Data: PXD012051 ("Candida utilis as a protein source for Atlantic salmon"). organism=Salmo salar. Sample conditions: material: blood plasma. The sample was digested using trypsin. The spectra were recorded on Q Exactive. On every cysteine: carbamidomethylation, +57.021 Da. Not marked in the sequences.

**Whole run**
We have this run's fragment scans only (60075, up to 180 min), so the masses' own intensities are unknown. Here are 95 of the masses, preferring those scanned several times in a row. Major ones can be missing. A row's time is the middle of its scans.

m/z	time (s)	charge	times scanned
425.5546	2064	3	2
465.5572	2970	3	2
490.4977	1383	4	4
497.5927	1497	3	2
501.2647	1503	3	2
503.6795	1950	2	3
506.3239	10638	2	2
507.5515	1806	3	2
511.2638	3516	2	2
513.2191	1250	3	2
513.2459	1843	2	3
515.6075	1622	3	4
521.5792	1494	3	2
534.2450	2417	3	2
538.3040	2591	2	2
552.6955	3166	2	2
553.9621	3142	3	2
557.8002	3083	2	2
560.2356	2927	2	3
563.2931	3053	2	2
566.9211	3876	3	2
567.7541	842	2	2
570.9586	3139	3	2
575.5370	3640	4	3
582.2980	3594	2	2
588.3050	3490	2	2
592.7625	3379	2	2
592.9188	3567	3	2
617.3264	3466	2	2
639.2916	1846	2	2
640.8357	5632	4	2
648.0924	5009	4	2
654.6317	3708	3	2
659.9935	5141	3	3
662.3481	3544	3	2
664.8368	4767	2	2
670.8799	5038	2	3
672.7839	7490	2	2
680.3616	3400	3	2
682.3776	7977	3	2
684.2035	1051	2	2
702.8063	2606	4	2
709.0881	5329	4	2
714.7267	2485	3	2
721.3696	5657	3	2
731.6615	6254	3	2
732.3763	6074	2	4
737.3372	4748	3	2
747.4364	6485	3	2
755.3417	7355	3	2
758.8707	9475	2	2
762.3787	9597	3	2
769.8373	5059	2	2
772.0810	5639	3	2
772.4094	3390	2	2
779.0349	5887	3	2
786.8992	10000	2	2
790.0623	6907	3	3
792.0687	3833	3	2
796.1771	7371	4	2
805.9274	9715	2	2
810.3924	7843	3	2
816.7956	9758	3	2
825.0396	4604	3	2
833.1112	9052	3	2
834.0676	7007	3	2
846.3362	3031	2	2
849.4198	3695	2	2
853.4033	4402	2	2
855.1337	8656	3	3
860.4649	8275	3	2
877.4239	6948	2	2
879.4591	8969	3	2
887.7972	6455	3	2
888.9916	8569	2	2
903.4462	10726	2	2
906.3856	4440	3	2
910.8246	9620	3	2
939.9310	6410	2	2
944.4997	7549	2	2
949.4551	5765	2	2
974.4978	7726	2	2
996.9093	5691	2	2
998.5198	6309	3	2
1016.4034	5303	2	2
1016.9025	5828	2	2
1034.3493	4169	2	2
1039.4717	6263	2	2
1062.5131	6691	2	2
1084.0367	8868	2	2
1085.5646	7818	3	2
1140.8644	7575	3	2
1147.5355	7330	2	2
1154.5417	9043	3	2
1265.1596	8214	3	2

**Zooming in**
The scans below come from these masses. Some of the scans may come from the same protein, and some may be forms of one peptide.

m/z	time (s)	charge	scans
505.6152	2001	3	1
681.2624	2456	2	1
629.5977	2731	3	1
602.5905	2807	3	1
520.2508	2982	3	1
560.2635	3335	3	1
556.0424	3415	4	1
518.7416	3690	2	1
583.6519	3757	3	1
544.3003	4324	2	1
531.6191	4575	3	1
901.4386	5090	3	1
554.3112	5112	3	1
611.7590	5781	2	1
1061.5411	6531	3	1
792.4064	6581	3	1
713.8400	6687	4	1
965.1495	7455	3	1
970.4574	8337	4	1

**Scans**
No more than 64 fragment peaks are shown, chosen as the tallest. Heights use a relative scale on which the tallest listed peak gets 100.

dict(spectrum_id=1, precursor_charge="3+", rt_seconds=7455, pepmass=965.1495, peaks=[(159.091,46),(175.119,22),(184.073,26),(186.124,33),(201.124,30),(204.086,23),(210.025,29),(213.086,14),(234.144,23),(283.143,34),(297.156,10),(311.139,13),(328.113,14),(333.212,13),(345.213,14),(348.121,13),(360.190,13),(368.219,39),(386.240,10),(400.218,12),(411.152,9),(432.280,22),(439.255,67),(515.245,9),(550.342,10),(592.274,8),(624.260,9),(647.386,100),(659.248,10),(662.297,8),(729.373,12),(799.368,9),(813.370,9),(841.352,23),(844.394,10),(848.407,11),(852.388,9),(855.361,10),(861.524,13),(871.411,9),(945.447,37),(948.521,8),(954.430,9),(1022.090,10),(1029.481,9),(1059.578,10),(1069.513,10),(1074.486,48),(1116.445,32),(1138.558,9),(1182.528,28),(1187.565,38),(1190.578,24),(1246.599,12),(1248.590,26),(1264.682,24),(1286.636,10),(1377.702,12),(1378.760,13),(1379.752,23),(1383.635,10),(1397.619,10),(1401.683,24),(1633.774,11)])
Identified fragments: no ion series assigned
Sequence: not identified

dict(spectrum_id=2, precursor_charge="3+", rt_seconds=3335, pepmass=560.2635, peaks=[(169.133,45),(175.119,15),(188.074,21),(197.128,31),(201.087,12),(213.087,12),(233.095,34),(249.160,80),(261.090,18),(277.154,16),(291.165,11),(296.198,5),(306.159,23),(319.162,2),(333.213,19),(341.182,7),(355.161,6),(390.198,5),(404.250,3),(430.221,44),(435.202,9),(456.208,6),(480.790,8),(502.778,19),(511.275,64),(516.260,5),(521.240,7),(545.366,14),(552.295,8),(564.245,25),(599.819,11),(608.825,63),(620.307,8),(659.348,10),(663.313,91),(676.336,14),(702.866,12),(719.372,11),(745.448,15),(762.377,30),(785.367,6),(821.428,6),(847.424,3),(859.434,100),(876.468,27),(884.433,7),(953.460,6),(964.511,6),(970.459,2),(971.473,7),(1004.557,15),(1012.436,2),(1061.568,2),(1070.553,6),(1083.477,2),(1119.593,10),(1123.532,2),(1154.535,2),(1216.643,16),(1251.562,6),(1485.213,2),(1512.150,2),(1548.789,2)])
Identified fragments: no ion series assigned
Sequence: unidentified

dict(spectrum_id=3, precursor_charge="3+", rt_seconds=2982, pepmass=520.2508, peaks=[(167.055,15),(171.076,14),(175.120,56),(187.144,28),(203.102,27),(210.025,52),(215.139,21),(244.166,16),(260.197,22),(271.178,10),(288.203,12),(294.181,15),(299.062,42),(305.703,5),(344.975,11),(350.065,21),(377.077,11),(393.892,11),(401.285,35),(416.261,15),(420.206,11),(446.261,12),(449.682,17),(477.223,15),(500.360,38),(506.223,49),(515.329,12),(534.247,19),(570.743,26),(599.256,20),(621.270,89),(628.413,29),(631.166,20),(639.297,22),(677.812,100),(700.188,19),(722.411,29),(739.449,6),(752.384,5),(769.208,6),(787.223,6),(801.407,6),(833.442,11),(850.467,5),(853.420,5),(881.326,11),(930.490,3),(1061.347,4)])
Identified fragments: no ion series assigned
Sequence: unassigned

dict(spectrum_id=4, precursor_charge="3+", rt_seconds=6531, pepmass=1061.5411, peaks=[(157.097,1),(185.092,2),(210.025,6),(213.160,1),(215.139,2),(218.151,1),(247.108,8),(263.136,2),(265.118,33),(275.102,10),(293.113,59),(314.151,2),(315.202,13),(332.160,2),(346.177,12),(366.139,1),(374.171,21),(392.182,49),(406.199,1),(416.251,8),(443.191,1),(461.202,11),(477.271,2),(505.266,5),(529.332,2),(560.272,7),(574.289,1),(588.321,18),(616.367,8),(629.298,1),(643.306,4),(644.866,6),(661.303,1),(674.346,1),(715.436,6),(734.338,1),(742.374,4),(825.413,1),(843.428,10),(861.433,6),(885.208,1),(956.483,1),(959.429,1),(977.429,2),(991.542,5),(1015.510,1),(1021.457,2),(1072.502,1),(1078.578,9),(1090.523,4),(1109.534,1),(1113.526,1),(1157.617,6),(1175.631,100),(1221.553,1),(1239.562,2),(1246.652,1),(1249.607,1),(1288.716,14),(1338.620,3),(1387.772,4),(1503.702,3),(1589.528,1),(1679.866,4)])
Identified fragments: no ion series assigned
Sequence: unidentified

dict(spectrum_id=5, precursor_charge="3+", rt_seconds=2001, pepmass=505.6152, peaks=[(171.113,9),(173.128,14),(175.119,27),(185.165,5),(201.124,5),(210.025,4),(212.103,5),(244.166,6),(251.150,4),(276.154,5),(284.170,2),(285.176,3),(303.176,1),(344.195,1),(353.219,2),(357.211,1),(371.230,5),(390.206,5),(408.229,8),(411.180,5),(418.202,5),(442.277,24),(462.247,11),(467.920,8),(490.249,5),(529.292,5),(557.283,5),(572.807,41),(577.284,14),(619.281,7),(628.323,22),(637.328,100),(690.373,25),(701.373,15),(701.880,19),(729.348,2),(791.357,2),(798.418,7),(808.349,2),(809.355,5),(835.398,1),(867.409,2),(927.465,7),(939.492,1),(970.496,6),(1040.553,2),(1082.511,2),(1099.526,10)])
Identified fragments:
  175.119 y1 +R
  418.202 y3 +QD
  344.195 y5 2+ +LR
  408.229 y6 2+ +Q
  529.292 y8 2+ +LE
  572.807 y9 2+ +S
  637.328 y10 2+ +E
  701.373 y11 2+ +K
  467.920 y11 3+
  371.230 b3 +LKE
  557.283 y4-NH3
  798.418 y6-NH3
  927.465 y7-NH3
  1040.553 y8-NH3
  628.323 y10-H2O 2+
  353.219 b3-H2O
  173.128 int SL-CO
  201.124 int SL
  701.880 y11 2+ isotope
Sequence: LKESLEQLRQDR
Conf.: 99%
Source protein: Pentraxin-related protein PTX3 (LOC106613249, A0A1S3T2H8)

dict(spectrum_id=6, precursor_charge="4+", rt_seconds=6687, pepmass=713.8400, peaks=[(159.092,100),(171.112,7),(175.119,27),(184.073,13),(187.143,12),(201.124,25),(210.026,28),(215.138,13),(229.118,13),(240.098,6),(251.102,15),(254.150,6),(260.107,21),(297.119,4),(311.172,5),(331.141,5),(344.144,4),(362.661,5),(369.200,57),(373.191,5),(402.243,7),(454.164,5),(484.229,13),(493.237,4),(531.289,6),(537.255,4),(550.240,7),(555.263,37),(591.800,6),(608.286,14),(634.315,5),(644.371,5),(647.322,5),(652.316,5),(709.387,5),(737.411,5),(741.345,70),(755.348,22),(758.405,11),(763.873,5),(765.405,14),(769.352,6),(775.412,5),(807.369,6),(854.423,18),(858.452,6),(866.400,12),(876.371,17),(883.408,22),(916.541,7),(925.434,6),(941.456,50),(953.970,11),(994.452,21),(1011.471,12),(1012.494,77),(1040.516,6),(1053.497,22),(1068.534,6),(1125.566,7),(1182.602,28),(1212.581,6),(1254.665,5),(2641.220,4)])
Identified fragments:
  175.119 y1 +R
  369.200 y3 +GH
  484.229 y4 +D
  555.263 y5 +A
  741.345 y6 +W
  854.423 y7 +L
  941.456 y8 +S
  1012.494 y9 +A
  1125.566 y10 +I
  1182.602 y11 +G
  591.800 y11 2+
  763.873 y14 2+ +SEQ
  652.316 b6
  765.405 b7 +I
  925.434 b8 +C
  1053.497 b10 +GA
  537.255 y5-H2O
  362.661 y6-NH3 2+
  647.322 y12-NH3 2+
  755.348 y14-NH3 2+
  634.315 b6-H2O
  737.411 a7
  171.112 int GI
  201.124 int SL
  331.141 int ICG
  159.092 imm(W)
Sequence: GGIWTHICGAWSSEQGIASLWADGHR
Conf.: 99%
Source protein: Pentraxin-related protein PTX3 (LOC106613249, A0A1S3T2H8)

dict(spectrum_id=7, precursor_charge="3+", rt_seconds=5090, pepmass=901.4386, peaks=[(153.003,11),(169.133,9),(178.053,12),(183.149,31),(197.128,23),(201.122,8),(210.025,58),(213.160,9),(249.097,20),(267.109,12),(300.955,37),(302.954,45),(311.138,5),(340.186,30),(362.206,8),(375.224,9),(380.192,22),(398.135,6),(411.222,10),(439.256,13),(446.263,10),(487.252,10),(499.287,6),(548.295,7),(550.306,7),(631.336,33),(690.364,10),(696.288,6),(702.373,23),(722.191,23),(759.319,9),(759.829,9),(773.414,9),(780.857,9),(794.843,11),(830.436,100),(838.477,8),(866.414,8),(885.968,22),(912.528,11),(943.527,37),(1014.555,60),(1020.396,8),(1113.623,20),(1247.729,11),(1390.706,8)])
Identified fragments: no ion series assigned
Sequence: none found

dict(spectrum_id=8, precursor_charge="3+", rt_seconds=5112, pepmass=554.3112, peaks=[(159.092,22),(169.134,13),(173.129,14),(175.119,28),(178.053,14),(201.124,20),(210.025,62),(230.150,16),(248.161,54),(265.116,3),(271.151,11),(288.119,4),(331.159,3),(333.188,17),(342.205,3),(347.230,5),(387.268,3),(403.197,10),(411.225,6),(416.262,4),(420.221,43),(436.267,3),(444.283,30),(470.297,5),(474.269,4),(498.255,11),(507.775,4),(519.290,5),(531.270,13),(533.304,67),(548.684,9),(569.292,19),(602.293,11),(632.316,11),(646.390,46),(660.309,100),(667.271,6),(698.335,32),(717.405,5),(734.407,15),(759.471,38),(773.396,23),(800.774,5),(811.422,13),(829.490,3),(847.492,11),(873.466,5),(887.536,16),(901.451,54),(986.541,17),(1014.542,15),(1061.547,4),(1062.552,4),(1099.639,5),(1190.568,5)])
Identified fragments:
  175.119 y1 +R
  333.188 y3 +GT
  420.221 y4 +S
  533.304 y5 +L
  646.390 y6 +L
  759.471 y7 +L
  887.536 y8 +Q
  271.151 b2 +RN
  531.270 b4 +PY
  660.309 b5 +E
  773.396 b6 +I
  901.451 b7 +Q
  1014.542 b8 +L
  507.775 b8 2+
  403.197 y4-NH3
  734.407 b13-H2O 2+
  632.316 a5
  986.541 a8
  173.129 int LS-CO
  201.124 int LS
Sequence: RNPYEIQLLLSGTR as its M+1 isotope
Conf.: 99%
Source protein: Pentraxin-related protein PTX3 (LOC106613249, A0A1S3T2H8)

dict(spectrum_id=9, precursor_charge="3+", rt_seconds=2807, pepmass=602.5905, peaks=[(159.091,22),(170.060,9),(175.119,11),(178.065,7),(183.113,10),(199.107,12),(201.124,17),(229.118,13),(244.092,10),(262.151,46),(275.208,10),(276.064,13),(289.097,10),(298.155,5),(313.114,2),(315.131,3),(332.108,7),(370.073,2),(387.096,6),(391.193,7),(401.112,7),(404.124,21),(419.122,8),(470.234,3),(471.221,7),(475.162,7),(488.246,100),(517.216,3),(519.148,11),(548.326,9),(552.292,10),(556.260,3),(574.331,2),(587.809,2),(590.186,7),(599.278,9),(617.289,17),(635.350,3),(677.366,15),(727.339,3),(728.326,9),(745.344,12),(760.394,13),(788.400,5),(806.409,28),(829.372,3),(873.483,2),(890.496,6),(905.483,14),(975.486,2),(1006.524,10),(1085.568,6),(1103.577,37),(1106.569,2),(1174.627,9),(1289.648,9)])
Identified fragments: no ion series assigned
Sequence: unassigned

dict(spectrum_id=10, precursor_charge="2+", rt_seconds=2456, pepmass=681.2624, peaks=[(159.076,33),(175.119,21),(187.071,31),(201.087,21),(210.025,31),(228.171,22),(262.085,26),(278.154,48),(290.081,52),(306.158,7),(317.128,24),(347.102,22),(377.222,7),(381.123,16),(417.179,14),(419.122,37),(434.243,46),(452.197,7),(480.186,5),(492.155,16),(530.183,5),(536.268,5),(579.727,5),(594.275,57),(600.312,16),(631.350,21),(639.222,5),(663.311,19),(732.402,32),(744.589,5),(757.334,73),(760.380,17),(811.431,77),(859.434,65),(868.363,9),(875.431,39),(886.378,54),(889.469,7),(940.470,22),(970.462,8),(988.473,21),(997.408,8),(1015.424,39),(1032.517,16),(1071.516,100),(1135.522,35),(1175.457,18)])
Identified fragments:
  278.154 y2 +MK
  377.222 y3 +V
  434.243 y4 +G
  594.275 y5 +C
  757.334 y6 +Y
  886.378 y7 +E
  1015.424 y8 +E
  1175.457 y9 +C
  187.071 b2 +GE
  347.102 b3 +C
  868.363 y7-H2O
  997.408 y8-H2O
  159.076 a2
  317.128 int CGV
  381.123 int YCG
  419.122 int ECE
Sequence: GECEEYCGVMK
Conf.: 99%
Source protein: Protein AMBP (AMBP, B5XD04)

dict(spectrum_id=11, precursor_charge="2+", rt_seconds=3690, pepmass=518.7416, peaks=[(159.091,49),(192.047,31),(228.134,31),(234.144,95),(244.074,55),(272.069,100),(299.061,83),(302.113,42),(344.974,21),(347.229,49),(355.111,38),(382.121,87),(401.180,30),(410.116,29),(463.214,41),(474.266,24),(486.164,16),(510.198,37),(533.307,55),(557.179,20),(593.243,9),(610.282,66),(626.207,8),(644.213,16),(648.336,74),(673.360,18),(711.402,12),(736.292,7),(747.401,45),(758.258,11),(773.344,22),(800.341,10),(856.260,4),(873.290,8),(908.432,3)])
Identified fragments:
  234.144 y2 +SK
  347.229 y3 +L
  533.307 y4 +W
  648.336 y5 +D
  747.401 y6 +V
  272.069 b2-H2O
  486.164 b4-H2O
  401.180 int VDW
  159.091 imm(W)
Sequence: ECVDWLSK
Conf.: 99%
Source protein: MHC class I antigen (Sasa-ZBA, D0UGE1)

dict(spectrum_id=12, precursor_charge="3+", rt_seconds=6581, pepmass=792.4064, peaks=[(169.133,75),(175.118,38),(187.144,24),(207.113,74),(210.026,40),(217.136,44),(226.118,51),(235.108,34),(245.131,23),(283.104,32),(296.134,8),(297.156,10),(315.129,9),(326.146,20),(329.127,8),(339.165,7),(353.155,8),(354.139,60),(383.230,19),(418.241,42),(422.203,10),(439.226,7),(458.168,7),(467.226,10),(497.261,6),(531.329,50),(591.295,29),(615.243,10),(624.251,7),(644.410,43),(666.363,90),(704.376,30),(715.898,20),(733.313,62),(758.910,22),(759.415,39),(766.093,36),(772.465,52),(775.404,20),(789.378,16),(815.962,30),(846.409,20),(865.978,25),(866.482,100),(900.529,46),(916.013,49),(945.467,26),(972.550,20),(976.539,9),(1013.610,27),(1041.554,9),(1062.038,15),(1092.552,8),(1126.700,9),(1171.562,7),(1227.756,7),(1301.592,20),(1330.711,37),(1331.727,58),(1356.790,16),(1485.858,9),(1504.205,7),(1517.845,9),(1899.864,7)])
Identified fragments:
  175.118 y1 +R
  418.241 y4 +TAA
  531.329 y5 +L
  644.410 y6 +L
  772.465 y7 +Q
  900.529 y8 +Q
  1013.610 y9 +L
  1126.700 y10 +L
  1227.756 y11 +T
  1356.790 y12 +E
  235.108 b2 +YA
  624.251 b12 2+
  615.243 b12-H2O 2+
  207.113 a2
  353.155 int SHQ
Sequence: YAGNSGDSHQETLLQQLLTAAR as its M+2 isotope
Conf.: 90%
Source protein: Pentraxin-related protein PTX3 (LOC106613249, A0A1S3T2H8)

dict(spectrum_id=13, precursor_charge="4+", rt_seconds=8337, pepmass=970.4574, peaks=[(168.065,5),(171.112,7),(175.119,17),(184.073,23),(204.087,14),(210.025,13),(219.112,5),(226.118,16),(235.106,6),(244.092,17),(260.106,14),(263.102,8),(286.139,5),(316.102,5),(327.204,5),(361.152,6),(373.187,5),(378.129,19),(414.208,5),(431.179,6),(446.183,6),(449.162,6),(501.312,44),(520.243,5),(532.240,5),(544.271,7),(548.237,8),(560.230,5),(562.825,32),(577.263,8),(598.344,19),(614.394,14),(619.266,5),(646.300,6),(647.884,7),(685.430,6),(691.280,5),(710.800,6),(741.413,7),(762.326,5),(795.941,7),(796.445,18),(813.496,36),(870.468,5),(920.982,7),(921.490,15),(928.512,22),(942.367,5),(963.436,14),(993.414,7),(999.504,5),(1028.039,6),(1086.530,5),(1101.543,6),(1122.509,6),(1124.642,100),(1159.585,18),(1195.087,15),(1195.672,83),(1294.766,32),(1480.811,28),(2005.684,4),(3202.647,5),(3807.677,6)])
Identified fragments:
  175.119 y1 +R
  501.312 y4 +PTK
  614.394 y5 +L
  685.430 y6 +A
  813.496 y7 +Q
  928.512 y8 +D
  1124.642 y10 +PV
  562.825 y10 2+
  1195.672 y11 +A
  598.344 y11 2+
  1294.766 y12 +V
  647.884 y12 2+
  1480.811 y13 +W
  870.468 y15 2+ +MQ
  920.982 y16 2+ +T
  1028.039 y18 2+ +DV
  171.112 b2 +GI
  286.139 b3 +D
  577.263 b5 +QY
  942.367 b8 +SYD
  795.941 y14-H2O 2+
  796.445 y14-NH3 2+
  560.230 b5-NH3
  219.112 int AF
  235.106 int DF-CO
  244.092 int DQ
  260.106 int MQ
  263.102 int DF
  327.204 int PTK
  361.152 int TMQ
  378.129 int DDF
  431.179 int DDVT
  446.183 int MQW
  520.243 int IDQY
  921.490 y16 2+ isotope
Sequence: GIDQYSYDGDDFLAFDDVTMQWVAPVDQALPTKR as its M+2 isotope
Conf.: 95%
Source protein: MHC class I antigen (Sasa-ZBA, D0UGE1)

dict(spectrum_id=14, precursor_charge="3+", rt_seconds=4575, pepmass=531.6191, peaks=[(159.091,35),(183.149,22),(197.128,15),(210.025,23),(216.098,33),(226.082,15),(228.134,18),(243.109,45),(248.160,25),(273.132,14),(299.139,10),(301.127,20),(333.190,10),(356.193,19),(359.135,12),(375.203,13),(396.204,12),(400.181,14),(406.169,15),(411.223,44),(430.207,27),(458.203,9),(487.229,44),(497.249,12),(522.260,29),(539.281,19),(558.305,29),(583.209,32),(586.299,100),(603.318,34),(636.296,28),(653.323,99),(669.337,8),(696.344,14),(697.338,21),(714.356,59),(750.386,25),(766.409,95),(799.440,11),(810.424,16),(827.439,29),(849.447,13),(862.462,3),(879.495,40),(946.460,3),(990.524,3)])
Identified fragments:
  248.160 y2 +TK
  411.223 y3 +Y
  539.281 y4 +Q
  653.323 y5 +N
  766.409 y6 +L
  879.495 y7 +I
  430.207 b3 +KWD
  487.229 b4 +G
  586.299 b5 +V
  714.356 b6 +Q
  827.439 b7 +I
  522.260 y4-NH3
  636.296 y5-NH3
  862.462 y7-NH3
  990.524 y8-NH3
  696.344 b6-H2O
  558.305 a5
  799.440 a7
  228.134 int VQ
  243.109 int NQ
  356.193 int LNQ
  359.135 int WDG
  400.181 int DGVQ
  406.169 int NQY
  458.203 int WDGV
  159.091 imm(W)
Sequence: KWDGVQILNQYTK
Conf.: 99%
Source protein: MHC class I antigen (Sasa-ZBA, D0UGE1)

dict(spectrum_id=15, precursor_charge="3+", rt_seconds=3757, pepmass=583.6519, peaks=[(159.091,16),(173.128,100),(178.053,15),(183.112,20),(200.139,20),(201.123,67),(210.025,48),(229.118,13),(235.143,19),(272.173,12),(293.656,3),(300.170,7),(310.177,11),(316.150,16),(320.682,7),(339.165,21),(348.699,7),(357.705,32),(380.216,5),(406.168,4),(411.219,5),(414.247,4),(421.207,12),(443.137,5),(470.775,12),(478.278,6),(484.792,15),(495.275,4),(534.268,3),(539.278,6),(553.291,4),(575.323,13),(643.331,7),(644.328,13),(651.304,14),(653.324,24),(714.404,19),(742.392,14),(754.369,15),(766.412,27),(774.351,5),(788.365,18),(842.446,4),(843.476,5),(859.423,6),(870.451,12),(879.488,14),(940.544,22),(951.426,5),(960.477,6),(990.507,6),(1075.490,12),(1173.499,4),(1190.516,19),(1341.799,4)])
Against scan 14, the neutral mass is about 156.10 Da heavier. Shared peaks include that scan's y3, y4, y5, y6 and y7. Shifted by that mass: scan 14's b4 to 643.331 (b5 here), b5 to 742.392 (b6 here), b6 to 870.451 (b7 here).
Identified fragments:
  411.219 y3 +YTK
  539.278 y4 +Q
  653.324 y5 +N
  766.412 y6 +L
  879.488 y7 +I
  293.656 b4 2+
  643.331 b5 +G
  742.392 b6 +V
  870.451 b7 +Q
  990.507 y8-NH3
  495.275 y8-H2O 2+
  714.404 a6
  159.091 imm(W)
Sequence: RKWDGVQILNQYTK
Conf.: 99%
Source protein: MHC class I antigen (Sasa-ZBA, D0UGE1)

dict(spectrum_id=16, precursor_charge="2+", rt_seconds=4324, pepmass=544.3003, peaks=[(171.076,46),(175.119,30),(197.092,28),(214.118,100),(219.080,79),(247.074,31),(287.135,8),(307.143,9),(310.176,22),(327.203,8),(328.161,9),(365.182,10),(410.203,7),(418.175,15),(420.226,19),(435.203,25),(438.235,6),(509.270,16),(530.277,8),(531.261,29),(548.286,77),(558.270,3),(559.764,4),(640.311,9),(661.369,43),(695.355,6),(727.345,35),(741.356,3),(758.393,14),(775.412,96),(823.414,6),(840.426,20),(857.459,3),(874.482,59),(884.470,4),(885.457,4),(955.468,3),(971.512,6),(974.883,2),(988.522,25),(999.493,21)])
Identified fragments:
  175.119 y1 +R
  435.203 y3 +ME
  548.286 y4 +L
  661.369 y5 +I
  775.412 y6 +N
  874.482 y7 +V
  988.522 y8 +N
  214.118 b2 +VN
  287.135 y2-NH3
  418.175 y3-NH3
  530.277 y4-H2O
  531.261 y4-NH3
  758.393 y6-NH3
  857.459 y7-NH3
  197.092 b2-NH3
  410.203 b4-NH3
  327.203 int VNI
  328.161 int NVN
Sequence: VNVNILMER
Conf.: 99%
Source protein: MHC class I antigen (Sasa-ZBA, D0UGE1)
Likely also present: DMLSMAQYK, charge 2, m/z 543.75; its peaks: b2 247.074, y2 310.176, y3 438.235, y4 509.270, y5 640.311, y6 727.345, y7 840.426

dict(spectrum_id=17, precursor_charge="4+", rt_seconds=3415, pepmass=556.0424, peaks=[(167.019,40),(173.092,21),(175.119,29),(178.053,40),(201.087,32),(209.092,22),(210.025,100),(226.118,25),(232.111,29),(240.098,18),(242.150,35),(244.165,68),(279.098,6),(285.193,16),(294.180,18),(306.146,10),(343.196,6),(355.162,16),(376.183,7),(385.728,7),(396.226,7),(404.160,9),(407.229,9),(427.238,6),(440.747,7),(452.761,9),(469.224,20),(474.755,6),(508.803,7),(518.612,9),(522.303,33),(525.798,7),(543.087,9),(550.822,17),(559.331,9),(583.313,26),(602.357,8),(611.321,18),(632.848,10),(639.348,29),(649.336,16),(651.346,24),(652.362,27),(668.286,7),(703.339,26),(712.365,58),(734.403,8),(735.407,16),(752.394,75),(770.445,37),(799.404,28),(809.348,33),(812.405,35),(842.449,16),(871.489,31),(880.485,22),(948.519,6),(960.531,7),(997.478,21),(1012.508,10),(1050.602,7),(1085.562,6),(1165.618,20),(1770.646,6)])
Identified fragments:
  244.165 y2 +PK
  407.229 y3 +Y
  611.321 y5 +GF
  712.365 y6 +T
  508.803 b10 2+
  559.331 b11 2+ +T
  639.348 b12 2+ +C
  550.822 b11-NH3 2+
Sequence: KAKPAGNVHLTCMVTGFYPK as its M+2 isotope
Conf.: 90%
Source protein: MHC class I antigen (Sasa-ZBA, D0UGE1)

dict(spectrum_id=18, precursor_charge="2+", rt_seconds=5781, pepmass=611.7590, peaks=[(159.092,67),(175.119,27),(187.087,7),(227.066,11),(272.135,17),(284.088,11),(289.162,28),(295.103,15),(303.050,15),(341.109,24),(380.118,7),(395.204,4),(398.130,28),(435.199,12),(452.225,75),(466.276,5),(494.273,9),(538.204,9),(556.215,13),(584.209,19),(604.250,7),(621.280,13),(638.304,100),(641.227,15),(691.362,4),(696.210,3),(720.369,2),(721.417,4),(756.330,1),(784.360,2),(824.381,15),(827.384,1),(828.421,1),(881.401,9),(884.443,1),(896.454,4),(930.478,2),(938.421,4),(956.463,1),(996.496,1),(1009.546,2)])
Identified fragments: no ion series assigned
Sequence: unknown

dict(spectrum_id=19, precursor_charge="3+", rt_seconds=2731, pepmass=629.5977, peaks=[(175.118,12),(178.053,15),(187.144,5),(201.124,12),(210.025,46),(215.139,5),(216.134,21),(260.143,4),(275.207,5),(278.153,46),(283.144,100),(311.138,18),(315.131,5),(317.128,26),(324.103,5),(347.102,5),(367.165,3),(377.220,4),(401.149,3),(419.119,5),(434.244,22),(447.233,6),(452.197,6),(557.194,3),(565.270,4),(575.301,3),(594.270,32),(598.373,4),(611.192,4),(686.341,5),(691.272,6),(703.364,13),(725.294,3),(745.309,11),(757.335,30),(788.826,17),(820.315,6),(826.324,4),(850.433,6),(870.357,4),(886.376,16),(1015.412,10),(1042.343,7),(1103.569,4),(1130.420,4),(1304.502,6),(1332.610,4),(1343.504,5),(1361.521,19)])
Compared with scan 10, this peptide measures about 525.26 Da heavier. Shared peaks include that scan's y2, y3, y4, y5, y6, y7 and y8.
Identified fragments:
  278.153 y2 +MK
  377.220 y3 +V
  434.244 y4 +G
  594.270 y5 +C
  757.335 y6 +Y
  886.376 y7 +E
  1015.412 y8 +E
  1304.502 y10 +EC
  1361.521 y11 +G
  745.309 y12 2+ +K
  788.826 y13 2+ +S
  870.357 y14 2+ +Y
  311.138 b2 +FY
  260.143 y2-H2O
  1343.504 y11-H2O
  565.270 b5-H2O
  283.144 a2
  216.134 int SK
  317.128 int CGV
  324.103 int YC
  347.102 int GEC
Sequence: FYSKGECEEYCGVMK
Conf.: 99%
Source protein: Protein AMBP (AMBP, B5XD04)

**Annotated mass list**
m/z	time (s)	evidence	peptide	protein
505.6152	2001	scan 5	LKESLEQLRQDR	Pentraxin-related protein PTX3 (A0A1S3T2H8)
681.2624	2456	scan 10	GECEEYCGVMK	AMBP
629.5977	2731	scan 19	FYSKGECEEYCGVMK	AMBP
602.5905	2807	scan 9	unassigned	-
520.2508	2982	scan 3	unassigned	-
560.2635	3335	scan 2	unassigned	-
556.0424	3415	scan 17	KAKPAGNVHLTCMVTGFYPK as its M+2 isotope	Sasa-ZBA
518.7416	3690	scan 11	ECVDWLSK	Sasa-ZBA
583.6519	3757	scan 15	RKWDGVQILNQYTK	Sasa-ZBA
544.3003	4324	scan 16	VNVNILMER	Sasa-ZBA
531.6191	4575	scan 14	KWDGVQILNQYTK	Sasa-ZBA
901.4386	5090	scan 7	unassigned	-
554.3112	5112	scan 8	RNPYEIQLLLSGTR as its M+1 isotope	Pentraxin-related protein PTX3 (A0A1S3T2H8)
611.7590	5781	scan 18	unassigned	-
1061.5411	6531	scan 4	unassigned	-
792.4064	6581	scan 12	YAGNSGDSHQETLLQQLLTAAR as its M+2 isotope	Pentraxin-related protein PTX3 (A0A1S3T2H8)
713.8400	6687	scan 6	GGIWTHICGAWSSEQGIASLWADGHR	Pentraxin-related protein PTX3 (A0A1S3T2H8)
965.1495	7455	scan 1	unassigned	-
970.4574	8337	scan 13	GIDQYSYDGDDFLAFDDVTMQWVAPVDQALPTKR as its M+2 isotope	Sasa-ZBA

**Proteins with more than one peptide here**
- Scans 5, 6, 8 and 12: 4 peptides of Pentraxin-related protein PTX3 (LOC106613249, A0A1S3T2H8). These scans cover residues 130-141, 148-169, 291-304 and 324-349 of its 457 residues.
- Scans 10 and 19: 2 peptides of Protein AMBP (AMBP, B5XD04). These scans cover residues 333-347 of its 357 residues.
- Scans 11, 13, 14, 15, 16 and 17: 6 peptides of MHC class I antigen (Sasa-ZBA, D0UGE1). These scans cover residues 98-106, 138-184, 190-197 and 221-240 of its 346 residues.